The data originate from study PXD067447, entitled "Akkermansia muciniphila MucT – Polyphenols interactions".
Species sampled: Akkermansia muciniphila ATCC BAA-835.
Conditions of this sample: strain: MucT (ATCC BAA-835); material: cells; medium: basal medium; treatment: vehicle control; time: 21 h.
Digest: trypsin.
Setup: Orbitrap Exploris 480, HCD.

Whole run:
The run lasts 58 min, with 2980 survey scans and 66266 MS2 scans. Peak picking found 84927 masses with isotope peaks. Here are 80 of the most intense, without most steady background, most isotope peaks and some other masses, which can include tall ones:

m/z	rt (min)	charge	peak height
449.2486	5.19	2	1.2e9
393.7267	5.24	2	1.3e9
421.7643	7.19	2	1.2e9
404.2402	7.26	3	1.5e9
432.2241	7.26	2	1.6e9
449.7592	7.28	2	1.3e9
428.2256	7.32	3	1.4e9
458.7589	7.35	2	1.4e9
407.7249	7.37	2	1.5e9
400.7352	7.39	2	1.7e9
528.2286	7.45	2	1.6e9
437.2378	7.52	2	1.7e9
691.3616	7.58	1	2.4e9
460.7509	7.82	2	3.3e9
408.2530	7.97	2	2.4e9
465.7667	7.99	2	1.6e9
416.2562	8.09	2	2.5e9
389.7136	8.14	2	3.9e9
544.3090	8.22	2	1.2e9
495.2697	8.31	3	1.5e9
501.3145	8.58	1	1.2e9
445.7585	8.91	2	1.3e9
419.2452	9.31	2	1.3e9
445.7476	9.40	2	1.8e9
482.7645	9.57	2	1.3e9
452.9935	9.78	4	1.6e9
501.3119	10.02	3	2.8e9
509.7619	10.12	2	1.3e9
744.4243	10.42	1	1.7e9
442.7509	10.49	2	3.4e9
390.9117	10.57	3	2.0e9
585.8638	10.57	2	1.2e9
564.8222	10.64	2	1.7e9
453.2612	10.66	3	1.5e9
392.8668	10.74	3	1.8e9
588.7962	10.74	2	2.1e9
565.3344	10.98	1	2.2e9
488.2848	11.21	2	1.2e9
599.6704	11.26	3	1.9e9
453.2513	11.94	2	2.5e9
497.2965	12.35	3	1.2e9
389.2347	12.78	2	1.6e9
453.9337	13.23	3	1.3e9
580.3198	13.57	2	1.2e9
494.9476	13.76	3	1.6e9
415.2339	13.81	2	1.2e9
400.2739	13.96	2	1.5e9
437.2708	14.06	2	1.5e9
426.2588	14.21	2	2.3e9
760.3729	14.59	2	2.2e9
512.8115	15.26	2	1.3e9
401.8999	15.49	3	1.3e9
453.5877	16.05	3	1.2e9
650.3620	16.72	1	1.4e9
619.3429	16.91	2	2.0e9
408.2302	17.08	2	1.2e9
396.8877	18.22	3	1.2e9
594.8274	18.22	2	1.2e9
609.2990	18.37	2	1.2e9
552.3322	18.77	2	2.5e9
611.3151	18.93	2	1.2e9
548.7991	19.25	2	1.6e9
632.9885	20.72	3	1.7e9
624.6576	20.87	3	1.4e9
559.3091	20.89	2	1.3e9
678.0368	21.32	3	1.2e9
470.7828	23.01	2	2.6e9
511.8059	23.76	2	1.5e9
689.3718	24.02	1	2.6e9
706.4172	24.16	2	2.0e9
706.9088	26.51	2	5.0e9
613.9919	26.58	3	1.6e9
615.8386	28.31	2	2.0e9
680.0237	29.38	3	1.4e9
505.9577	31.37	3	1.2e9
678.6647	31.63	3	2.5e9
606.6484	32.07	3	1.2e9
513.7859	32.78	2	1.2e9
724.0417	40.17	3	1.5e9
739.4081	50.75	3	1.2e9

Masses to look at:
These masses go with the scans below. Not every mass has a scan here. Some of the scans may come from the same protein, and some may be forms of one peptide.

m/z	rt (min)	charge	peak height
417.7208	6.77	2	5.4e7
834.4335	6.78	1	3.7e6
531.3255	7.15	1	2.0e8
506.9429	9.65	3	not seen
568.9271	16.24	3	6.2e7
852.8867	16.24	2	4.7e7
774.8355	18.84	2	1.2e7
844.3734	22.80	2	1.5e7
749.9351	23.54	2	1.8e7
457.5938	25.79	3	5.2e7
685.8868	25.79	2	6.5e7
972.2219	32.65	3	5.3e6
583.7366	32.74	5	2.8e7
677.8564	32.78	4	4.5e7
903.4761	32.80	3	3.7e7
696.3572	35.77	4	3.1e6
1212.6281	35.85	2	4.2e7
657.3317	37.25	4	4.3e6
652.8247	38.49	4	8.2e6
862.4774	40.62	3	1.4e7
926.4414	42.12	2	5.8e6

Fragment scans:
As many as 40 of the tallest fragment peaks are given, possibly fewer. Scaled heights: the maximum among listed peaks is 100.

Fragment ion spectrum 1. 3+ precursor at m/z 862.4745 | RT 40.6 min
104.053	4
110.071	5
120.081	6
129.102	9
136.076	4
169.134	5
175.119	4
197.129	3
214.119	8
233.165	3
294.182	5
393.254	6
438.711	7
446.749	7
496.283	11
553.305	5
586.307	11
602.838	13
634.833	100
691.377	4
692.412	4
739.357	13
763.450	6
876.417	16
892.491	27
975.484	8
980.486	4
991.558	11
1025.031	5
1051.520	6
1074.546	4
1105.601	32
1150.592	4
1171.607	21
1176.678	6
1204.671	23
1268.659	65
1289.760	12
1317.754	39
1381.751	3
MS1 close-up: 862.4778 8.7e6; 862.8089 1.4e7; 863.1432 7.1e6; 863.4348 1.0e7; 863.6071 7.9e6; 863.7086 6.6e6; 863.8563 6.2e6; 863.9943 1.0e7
Top candidate: [Gln->pyro-Glu]-QLRPLTAEVNVLPPVVHGSAMFAR [0.99]
Fragment matches:
* 104.05 = immonium M
* 110.07 = immonium H
* 120.08 = immonium F
* 175.12 = y1
* 197.13 = a2
* 214.12 = int VN
* 294.18 = int PPV
* 393.25 = int PPVV
* 438.71 = y8++
* 446.75 = b8++
* 496.28 = b9++
* 553.31 = b10++
* 586.31 = y11++
* 602.84 = b11++
* 634.83 = y12++
* 691.38 = y13++
* 692.41 = b6
* 739.36 = y7
* 763.45 = b7
* 876.42 = y8
* 892.49 = b8
* 975.48 = y9
* 991.56 = b9
* 1074.55 = y10
* 1105.60 = b10
* 1171.61 = y11
* 1176.68 = a11
* 1204.67 = b11
* 1268.66 = y12
* 1289.76 = a12
* 1317.75 = b12
* 1381.75 = y13

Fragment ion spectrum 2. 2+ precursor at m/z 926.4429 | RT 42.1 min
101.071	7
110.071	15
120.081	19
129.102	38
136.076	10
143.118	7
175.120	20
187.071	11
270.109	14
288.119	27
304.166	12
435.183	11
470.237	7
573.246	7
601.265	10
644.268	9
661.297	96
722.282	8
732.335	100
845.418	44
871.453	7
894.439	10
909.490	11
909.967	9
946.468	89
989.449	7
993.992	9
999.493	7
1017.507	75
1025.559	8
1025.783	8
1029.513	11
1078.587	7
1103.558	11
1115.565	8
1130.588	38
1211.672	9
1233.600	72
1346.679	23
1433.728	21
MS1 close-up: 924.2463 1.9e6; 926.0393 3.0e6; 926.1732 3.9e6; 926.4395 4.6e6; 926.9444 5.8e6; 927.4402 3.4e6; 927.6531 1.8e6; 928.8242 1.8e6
Top candidate: GETMSLCLATLAPMEER [0.99]
Fragment matches:
* 175.12 = y1
* 187.07 = b2
* 270.11 = b3-H2O
* 288.12 = b3
* 304.17 = y2
* 601.27 = b6-H2O
* 644.27 = y5-NH3
* 661.30 = y5
* 722.28 = b7
* 732.34 = y6
* 845.42 = y7
* 946.47 = y8
* 989.45 = b10-H2O
* 999.49 = y9-H2O
* 1017.51 = y9
* 1130.59 = y10
* 1233.60 = y11
* 1346.68 = y12
* 1433.73 = y13

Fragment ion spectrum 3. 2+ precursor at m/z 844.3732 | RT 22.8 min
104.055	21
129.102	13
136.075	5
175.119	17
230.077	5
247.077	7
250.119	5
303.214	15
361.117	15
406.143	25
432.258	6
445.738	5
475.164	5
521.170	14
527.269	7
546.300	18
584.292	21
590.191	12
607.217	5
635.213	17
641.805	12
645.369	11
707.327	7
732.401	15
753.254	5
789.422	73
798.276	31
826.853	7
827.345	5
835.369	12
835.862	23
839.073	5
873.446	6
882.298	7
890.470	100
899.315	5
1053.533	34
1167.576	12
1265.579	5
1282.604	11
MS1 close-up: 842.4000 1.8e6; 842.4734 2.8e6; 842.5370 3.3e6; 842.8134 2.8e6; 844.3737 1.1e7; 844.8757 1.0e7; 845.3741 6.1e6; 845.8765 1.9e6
Top candidate: [Gln->pyro-Glu]-QYMDNYTGSVNEKR [0.99]
Fragment matches:
* 104.06 = immonium M
* 136.08 = immonium Y
* 175.12 = y1
* 230.08 = int DN
* 303.21 = y2
* 361.12 = int MDN
* 406.14 = b3
* 432.26 = y3
* 445.74 = y8++
* 521.17 = b4
* 527.27 = y9++
* 546.30 = y4
* 584.29 = y10++
* 607.22 = a5
* 635.21 = b5
* 641.81 = y11++
* 645.37 = y5
* 707.33 = y12++
* 732.40 = y6
* 789.42 = y7
* 798.28 = b6
* 835.37 = p-H2O++
* 835.86 = p-NH3++
* 873.45 = y8-NH3
* 882.30 = b7-NH3
* 890.47 = y8
* 1053.53 = y9
* 1167.58 = y10
* 1265.58 = y11-NH3
* 1282.60 = y11

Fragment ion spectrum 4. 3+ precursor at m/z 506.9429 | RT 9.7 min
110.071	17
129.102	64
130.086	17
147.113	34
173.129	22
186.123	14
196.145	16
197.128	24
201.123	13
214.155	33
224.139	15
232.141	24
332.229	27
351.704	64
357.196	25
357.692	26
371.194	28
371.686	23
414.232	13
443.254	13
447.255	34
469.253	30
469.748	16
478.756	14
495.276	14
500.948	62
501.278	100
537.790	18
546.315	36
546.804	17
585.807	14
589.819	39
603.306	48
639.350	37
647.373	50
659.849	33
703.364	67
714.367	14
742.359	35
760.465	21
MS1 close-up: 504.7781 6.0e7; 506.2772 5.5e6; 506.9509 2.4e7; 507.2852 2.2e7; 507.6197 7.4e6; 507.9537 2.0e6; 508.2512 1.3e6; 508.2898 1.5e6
Top candidate: ISIMEKDKRADGR [0.99]
Fragment matches:
* 173.13 = a2
* 201.12 = b2
* 232.14 = y2
* 351.70 = y6++
* 537.79 = y9++
* 603.31 = y10++
* 659.85 = y11++
* 703.36 = y12++

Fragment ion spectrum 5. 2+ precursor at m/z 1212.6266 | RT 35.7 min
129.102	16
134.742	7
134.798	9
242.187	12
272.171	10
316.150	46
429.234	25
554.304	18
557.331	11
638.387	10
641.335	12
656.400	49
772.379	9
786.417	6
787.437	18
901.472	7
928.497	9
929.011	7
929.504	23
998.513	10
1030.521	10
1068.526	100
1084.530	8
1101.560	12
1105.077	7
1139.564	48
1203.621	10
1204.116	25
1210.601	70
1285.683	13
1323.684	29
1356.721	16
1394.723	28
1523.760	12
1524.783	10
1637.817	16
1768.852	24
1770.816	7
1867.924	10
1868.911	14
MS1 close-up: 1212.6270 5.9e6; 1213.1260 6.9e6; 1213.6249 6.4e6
Top candidate: TDVLKVMNEAIAAPAQMSPNAPR [0.99]
Fragment matches:
* 242.19 = int LK
* 272.17 = y2
* 316.15 = b3
* 429.23 = b4
* 554.30 = y5
* 557.33 = b5
* 638.39 = b6-H2O
* 641.34 = y6
* 656.40 = b6
* 772.38 = y7
* 787.44 = b7
* 901.47 = b8
* 998.51 = y19++
* 1030.52 = b9
* 1068.53 = y10
* 1084.53 = b10-NH3
* 1101.56 = b10
* 1139.56 = y11
* 1203.62 = p-H2O++
* 1204.12 = p-NH3++
* 1210.60 = y12
* 1285.68 = b12
* 1323.68 = y13
* 1356.72 = b13
* 1394.72 = y14
* 1523.76 = y15
* 1637.82 = y16
* 1768.85 = y17
* 1867.92 = y18

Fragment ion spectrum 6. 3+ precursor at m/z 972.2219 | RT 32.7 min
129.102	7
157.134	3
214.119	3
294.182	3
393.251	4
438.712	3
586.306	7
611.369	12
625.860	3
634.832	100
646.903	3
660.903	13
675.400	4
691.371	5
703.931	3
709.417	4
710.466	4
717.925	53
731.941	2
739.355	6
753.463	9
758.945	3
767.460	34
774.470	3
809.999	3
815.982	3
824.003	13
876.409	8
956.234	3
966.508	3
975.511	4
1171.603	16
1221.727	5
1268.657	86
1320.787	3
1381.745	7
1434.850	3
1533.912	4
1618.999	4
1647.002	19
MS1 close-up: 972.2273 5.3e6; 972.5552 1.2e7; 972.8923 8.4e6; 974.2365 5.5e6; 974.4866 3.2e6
Against scan 1, the neutral mass is about 329.24 Da heavier. Recurring here: scan 1's y8, y8++, y11, y11++, y12, y12++, y13 and y13++. Shifted by that mass, divided by the ion's charge: that scan's b8 to 1221.73 (b11 here), b8++ to 611.37 (b11++ here), b9++ to 660.90 (b12++ here), b10 to 1434.85 (b13 here), b10++ to 717.93 (b13++ here).
Top candidate: ALKQLRPLTAEVNVLPPVVHGSAMFAR [0.90]
Fragment matches:
* 157.13 = a2
* 214.12 = int VN
* 294.18 = int PPV
* 393.25 = int PPVV
* 438.71 = y8++
* 586.31 = y11++
* 611.37 = b11++
* 634.83 = y12++
* 660.90 = b12++
* 691.37 = y13++
* 709.42 = b13-NH3++
* 710.47 = b6
* 717.93 = b13++
* 739.36 = y7
* 758.95 = b14-NH3++
* 767.46 = b14++
* 824.00 = b15++
* 876.41 = y8
* 1171.60 = y11
* 1221.73 = b11
* 1268.66 = y12
* 1381.75 = y13
* 1434.85 = b13
* 1533.91 = b14
* 1619.00 = a15
* 1647.00 = b15

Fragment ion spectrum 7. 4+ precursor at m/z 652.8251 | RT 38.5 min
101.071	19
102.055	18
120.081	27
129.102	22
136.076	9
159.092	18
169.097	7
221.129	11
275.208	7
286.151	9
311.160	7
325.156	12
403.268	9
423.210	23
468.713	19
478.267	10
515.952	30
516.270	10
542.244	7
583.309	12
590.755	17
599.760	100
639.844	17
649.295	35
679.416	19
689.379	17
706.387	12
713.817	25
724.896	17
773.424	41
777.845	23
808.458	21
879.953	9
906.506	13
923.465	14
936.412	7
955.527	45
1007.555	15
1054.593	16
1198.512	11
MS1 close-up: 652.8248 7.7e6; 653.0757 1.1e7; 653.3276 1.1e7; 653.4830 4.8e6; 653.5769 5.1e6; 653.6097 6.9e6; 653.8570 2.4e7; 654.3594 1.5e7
Top candidate: ERHPEATDFDVEQVFEYIQKK [0.99]
Fragment matches:
* 101.07 = immonium Q
* 102.06 = a1
* 120.08 = immonium F
* 129.10 = y1-H2O
* 136.08 = immonium Y
* 275.21 = y2
* 286.15 = b2
* 325.16 = b5++
* 403.27 = y3
* 423.21 = b3
* 468.71 = b8++
* 478.27 = y7++
* 542.24 = b9++
* 590.76 = b10-H2O++
* 599.76 = b10++
* 679.42 = y5
* 713.82 = b12++
* 777.85 = b13++
* 808.46 = y6
* 936.41 = b8
* 955.53 = y7
* 1054.59 = y8
* 1198.51 = b10

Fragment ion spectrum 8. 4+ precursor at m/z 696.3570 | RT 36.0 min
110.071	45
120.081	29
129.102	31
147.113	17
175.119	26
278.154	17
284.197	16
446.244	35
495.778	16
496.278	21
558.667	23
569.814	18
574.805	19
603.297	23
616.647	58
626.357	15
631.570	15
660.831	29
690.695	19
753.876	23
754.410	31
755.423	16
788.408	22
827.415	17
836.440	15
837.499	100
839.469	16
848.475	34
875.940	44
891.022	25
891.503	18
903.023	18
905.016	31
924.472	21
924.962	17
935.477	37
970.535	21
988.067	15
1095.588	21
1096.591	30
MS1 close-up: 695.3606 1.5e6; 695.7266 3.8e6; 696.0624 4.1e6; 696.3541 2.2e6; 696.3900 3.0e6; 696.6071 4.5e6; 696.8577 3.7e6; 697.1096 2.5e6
Top candidate: FILHYNFPPFSVGDTGRFGGQNRR [0.90]
Fragment matches:
* 110.07 = immonium H
* 120.08 = immonium F
* 175.12 = y1
* 574.81 = y10++
* 616.65 = y17+++
* 660.83 = y12++
* 753.88 = y14++
* 788.41 = b6
* 827.42 = y15++
* 875.94 = y16++
* 924.47 = y17++
* 935.48 = b7

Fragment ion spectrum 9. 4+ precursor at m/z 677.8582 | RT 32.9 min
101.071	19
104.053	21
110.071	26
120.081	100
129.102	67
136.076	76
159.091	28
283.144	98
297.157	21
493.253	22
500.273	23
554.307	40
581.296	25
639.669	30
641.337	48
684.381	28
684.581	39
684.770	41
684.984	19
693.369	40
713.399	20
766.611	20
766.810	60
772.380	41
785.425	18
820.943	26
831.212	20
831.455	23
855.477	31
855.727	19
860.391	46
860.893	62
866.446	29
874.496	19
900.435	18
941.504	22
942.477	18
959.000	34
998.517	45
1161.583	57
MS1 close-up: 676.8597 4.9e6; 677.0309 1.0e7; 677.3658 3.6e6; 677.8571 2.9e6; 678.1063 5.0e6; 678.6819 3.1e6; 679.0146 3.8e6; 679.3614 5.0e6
Against scan 5, this peptide measures about 284.17 Da heavier. The peaks in common include that scan's y5, y6, y7 and y19++. Shifted by that mass: that scan's b4 to 713.40 (b7 here).
Top candidate: AGRTDVLKVMNEAIAAPAQMSPNAPR [0.90]
Fragment matches:
* 101.07 = a2
* 104.05 = immonium M
* 297.16 = int PAQ
* 500.27 = b14+++
* 554.31 = y5
* 641.34 = y6
* 693.37 = b13++
* 713.40 = b7
* 772.38 = y7
* 785.43 = b15++
* 820.94 = b16++
* 900.44 = y8
* 998.52 = y19++

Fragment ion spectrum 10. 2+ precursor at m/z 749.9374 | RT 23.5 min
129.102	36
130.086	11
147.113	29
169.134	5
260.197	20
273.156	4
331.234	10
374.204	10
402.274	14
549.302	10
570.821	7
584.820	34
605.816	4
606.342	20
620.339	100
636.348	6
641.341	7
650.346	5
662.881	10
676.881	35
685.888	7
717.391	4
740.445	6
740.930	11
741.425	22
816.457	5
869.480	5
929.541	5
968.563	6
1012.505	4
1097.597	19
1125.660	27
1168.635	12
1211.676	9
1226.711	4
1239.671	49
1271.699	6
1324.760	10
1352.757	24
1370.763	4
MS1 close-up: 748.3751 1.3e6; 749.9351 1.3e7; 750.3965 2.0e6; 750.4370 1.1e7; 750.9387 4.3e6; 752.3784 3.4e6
Top candidate: KVGALRDEVEAAIK [0.99]
Fragment matches:
* 129.10 = y1-H2O
* 130.09 = y1-NH3
* 147.11 = y1
* 260.20 = y2
* 331.23 = y3
* 402.27 = y4
* 549.30 = b10++
* 584.82 = b11++
* 620.34 = b12++
* 636.35 = y12++
* 676.88 = b13++
* 685.89 = y13++
* 740.45 = b7
* 740.93 = p-H2O++
* 741.43 = p-NH3++
* 869.48 = b8
* 968.56 = b9
* 1097.60 = b10
* 1168.64 = b11
* 1211.68 = a12
* 1239.67 = b12
* 1271.70 = y12
* 1324.76 = a13
* 1352.76 = b13
* 1370.76 = y13

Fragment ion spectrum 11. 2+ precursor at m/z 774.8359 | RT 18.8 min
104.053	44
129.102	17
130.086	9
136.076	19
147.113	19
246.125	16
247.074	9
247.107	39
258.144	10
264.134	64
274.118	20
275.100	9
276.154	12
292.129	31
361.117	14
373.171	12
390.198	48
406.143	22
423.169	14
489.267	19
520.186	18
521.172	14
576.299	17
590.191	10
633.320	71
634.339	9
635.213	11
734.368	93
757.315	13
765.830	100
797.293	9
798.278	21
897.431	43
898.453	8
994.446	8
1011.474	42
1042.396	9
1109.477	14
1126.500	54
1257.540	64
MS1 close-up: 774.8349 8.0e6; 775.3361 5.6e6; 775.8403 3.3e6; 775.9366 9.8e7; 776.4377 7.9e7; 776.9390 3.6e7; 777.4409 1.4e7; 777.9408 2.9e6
Top candidate: QYMDNYTGSVNEK [0.99]
Fragment matches:
* 104.05 = immonium M
* 129.10 = y1-H2O
* 130.09 = y1-NH3
* 136.08 = immonium Y
* 147.11 = y1
* 247.07 = int MD
* 258.14 = y2-H2O
* 264.13 = a2
* 274.12 = b2-H2O
* 275.10 = b2-NH3
* 276.15 = y2
* 292.13 = b2
* 361.12 = int MDN
* 373.17 = y3-NH3
* 390.20 = y3
* 406.14 = b3-NH3
* 423.17 = b3
* 489.27 = y4
* 520.19 = b4-H2O
* 521.17 = b4-NH3
* 576.30 = y5
* 633.32 = y6
* 635.21 = b5-NH3
* 734.37 = y7
* 765.83 = p-H2O++
* 797.29 = b6-H2O
* 798.28 = b6-NH3
* 897.43 = y8
* 994.45 = y9-NH3
* 1011.47 = y9
* 1042.40 = b9-H2O
* 1109.48 = y10-NH3
* 1126.50 = y10
* 1257.54 = y11

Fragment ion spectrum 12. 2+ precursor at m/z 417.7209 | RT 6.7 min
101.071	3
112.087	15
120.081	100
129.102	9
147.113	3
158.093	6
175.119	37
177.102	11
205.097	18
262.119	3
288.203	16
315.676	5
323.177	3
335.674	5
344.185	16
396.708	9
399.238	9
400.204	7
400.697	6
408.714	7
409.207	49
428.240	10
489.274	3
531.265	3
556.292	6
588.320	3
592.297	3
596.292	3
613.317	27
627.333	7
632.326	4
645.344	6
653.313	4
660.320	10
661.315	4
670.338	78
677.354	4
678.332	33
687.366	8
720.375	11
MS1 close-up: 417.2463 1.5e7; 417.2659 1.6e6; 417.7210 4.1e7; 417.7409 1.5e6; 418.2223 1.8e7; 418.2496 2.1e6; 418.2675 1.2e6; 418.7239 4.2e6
Top candidate: FGGQNRR [0.95]
Fragment matches:
* 101.07 = immonium Q
* 112.09 = immonium R-NH3
* 120.08 = immonium F
* 158.09 = y1-NH3
* 175.12 = y1
* 177.10 = a2
* 205.10 = b2
* 262.12 = b3
* 315.68 = y5++
* 335.67 = y6-NH3++
* 344.19 = y6++
* 408.71 = p-H2O++
* 409.21 = p-NH3++
* 428.24 = y3-NH3
* 556.29 = y4-NH3
* 613.32 = y5-NH3
* 632.33 = a6
* 660.32 = b6
* 670.34 = y6-NH3
* 687.37 = y6

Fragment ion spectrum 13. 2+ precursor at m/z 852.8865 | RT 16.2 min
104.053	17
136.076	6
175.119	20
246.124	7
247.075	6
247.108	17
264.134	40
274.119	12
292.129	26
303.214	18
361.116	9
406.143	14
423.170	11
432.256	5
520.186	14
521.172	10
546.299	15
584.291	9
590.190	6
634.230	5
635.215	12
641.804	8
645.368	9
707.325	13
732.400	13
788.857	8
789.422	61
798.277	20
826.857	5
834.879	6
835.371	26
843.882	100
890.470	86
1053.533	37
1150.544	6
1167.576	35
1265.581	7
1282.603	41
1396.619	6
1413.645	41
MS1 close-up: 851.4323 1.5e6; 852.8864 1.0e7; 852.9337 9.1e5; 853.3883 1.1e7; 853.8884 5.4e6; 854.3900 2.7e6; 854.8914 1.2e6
Relative to scan 3, this peptide measures about 17.03 Da heavier. Shared peaks include that scan's y7, y8, y9, y10, y10++, y11, y11++ and y12++. Moved by the same mass: scan 3's b3 to 423.17.
Top candidate: QYMDNYTGSVNEKR [0.99]
Fragment matches:
* 104.05 = immonium M
* 136.08 = immonium Y
* 175.12 = y1
* 247.08 = int MD
* 264.13 = a2
* 274.12 = b2-H2O
* 292.13 = b2
* 303.21 = y2
* 361.12 = int MDN
* 406.14 = b3-NH3
* 423.17 = b3
* 432.26 = y3
* 520.19 = b4-H2O
* 521.17 = b4-NH3
* 546.30 = y4
* 584.29 = y10++
* 634.23 = b5-H2O
* 635.22 = b5-NH3
* 641.80 = y11++
* 645.37 = y5
* 707.33 = y12++
* 732.40 = y6
* 788.86 = y13++
* 789.42 = y7
* 798.28 = b6-NH3
* 843.88 = p-H2O++
* 890.47 = y8
* 1053.53 = y9
* 1150.54 = y10-NH3
* 1167.58 = y10
* 1265.58 = y11-NH3
* 1282.60 = y11
* 1396.62 = y12-NH3
* 1413.65 = y12

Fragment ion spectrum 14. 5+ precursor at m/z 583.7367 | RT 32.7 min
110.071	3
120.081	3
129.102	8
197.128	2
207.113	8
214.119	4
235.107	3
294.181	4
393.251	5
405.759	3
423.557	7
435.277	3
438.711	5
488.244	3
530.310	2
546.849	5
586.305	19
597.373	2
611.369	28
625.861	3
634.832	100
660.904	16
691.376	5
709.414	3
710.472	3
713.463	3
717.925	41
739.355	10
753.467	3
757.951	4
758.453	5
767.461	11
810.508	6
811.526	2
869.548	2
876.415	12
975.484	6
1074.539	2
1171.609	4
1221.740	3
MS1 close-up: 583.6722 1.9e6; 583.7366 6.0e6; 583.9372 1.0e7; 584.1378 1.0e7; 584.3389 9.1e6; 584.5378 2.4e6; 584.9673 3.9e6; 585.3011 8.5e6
The same neutral mass as scan 6, at another charge and at about the same time. Shared peaks include scan 6's b14++, y7, y8, y8++, y11, y11++, y12++ and y13++.
Top candidate: ALKQLRPLTAEVNVLPPVVHGSAMFAR [0.90]
Fragment matches:
* 110.07 = immonium H
* 120.08 = immonium F
* 197.13 = int PV
* 214.12 = int VN
* 294.18 = int PPV
* 393.25 = int PPVV
* 423.56 = y12+++
* 438.71 = y8++
* 488.24 = y9++
* 530.31 = int PPVVH
* 546.85 = b10++
* 586.31 = y11++
* 611.37 = b11++
* 634.83 = y12++
* 660.90 = b12++
* 691.38 = y13++
* 709.41 = b13-NH3++
* 710.47 = b6
* 717.93 = b13++
* 739.36 = y7
* 758.45 = b14-H2O++
* 767.46 = b14++
* 876.42 = y8
* 975.48 = y9
* 1171.61 = y11
* 1221.74 = b11

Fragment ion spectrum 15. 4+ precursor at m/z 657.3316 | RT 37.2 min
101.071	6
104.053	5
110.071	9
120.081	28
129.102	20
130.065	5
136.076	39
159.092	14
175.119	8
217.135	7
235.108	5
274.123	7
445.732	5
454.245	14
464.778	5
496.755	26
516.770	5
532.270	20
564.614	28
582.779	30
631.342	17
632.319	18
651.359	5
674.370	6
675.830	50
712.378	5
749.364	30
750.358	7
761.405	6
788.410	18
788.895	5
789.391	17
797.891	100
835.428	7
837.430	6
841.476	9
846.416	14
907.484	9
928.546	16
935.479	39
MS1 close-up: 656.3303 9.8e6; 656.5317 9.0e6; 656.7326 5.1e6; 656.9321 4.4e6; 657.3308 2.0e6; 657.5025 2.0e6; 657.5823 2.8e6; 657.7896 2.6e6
Relative to scan 8, this peptide measures about 156.10 Da lighter. The peaks in common include scan 8's b6, b7 and y1. Shifted by that mass, divided by the ion's charge: that scan's y10++ to 496.76 (y9++ here), y12++ to 582.78 (y11++ here), y14++ to 675.83 (y13++ here), y15++ to 749.36 (y14++ here), y16++ to 797.89 (y15++ here).
Top candidate: FILHYNFPPFSVGDTGRFGGQNR [0.99]
Fragment matches:
* 101.07 = immonium Q
* 110.07 = immonium H
* 120.08 = immonium F
* 136.08 = immonium Y
* 175.12 = y1
* 235.11 = int FS
* 496.76 = y9++
* 516.77 = b8++
* 564.61 = y16+++
* 582.78 = y11++
* 632.32 = y12++
* 674.37 = b5
* 675.83 = y13++
* 749.36 = y14++
* 788.41 = b6
* 789.39 = y21+++
* 797.89 = y15++
* 846.42 = y16++
* 907.48 = a7
* 935.48 = b7

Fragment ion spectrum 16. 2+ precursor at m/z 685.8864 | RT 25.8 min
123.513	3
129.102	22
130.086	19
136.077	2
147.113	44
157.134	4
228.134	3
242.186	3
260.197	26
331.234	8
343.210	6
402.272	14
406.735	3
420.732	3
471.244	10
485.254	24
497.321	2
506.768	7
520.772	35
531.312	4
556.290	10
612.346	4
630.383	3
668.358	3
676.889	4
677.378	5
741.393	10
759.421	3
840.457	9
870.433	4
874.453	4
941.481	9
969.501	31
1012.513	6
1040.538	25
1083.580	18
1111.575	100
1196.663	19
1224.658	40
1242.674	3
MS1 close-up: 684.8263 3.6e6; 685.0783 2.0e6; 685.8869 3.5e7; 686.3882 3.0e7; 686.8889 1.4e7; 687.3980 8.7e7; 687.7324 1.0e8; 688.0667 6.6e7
Relative to scan 10, the neutral mass is about 128.10 Da lighter. Shared peaks include scan 10's y1, y2, y3 and y4. Moved by the same mass, divided by the ion's charge: scan 10's b7 to 612.35 (b6 here), b8 to 741.39 (b7 here), b9 to 840.46 (b8 here), b10 to 969.50 (b9 here), b10++ to 485.25 (b9++ here).
Top candidate: VGALRDEVEAAIK [0.99]
Fragment matches:
* 129.10 = a2
* 130.09 = y1-NH3
* 147.11 = y1
* 228.13 = b3
* 242.19 = y2-H2O
* 260.20 = y2
* 331.23 = y3
* 402.27 = y4
* 420.73 = b8++
* 485.25 = b9++
* 497.32 = b5
* 520.77 = b10++
* 531.31 = y5
* 556.29 = b11++
* 612.35 = b6
* 630.38 = y6
* 677.38 = p-NH3++
* 741.39 = b7
* 759.42 = y7
* 840.46 = b8
* 874.45 = y8
* 969.50 = b9
* 1040.54 = b10
* 1083.58 = a11
* 1111.58 = b11
* 1196.66 = y11-H2O
* 1224.66 = b12

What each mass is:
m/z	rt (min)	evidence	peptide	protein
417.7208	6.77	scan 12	FGGQNRR	pnp
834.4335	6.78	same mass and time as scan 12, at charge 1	FGGQNRR	pnp
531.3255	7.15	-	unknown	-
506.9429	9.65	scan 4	ISIMEKDKRADGR	pnp
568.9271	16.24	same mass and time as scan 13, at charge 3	QYMDNYTGSVNEKR	pnp
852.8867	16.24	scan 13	QYMDNYTGSVNEKR	pnp
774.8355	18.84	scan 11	QYMDNYTGSVNEK	pnp
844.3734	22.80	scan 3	[Gln->pyro-Glu]-QYMDNYTGSVNEKR	pnp
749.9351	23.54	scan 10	KVGALRDEVEAAIK	pnp
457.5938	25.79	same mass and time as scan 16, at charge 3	VGALRDEVEAAIK	pnp
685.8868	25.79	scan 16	VGALRDEVEAAIK	pnp
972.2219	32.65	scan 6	ALKQLRPLTAEVNVLPPVVHGSAMFAR	pnp
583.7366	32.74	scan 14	ALKQLRPLTAEVNVLPPVVHGSAMFAR	pnp
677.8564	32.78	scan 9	AGRTDVLKVMNEAIAAPAQMSPNAPR	pnp
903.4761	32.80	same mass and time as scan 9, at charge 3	AGRTDVLKVMNEAIAAPAQMSPNAPR	pnp
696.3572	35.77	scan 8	FILHYNFPPFSVGDTGRFGGQNRR	pnp
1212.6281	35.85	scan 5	TDVLKVMNEAIAAPAQMSPNAPR	pnp
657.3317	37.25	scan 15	FILHYNFPPFSVGDTGRFGGQNR	pnp
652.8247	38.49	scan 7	ERHPEATDFDVEQVFEYIQKK	pnp
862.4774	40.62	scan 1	[Gln->pyro-Glu]-QLRPLTAEVNVLPPVVHGSAMFAR	pnp
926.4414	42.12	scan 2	GETMSLCLATLAPMEER	pnp

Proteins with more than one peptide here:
- Scans 1, 2, 3, 4, 5, 6, 7, 8, 9, 10, 11, 12, 13, 14, 15 and 16: 14 peptides of Polyribonucleotide nucleotidyltransferase (pnp, B2UNA9). These scans cover residues 268-302, 306-400 and 535-560 of its 714 residues.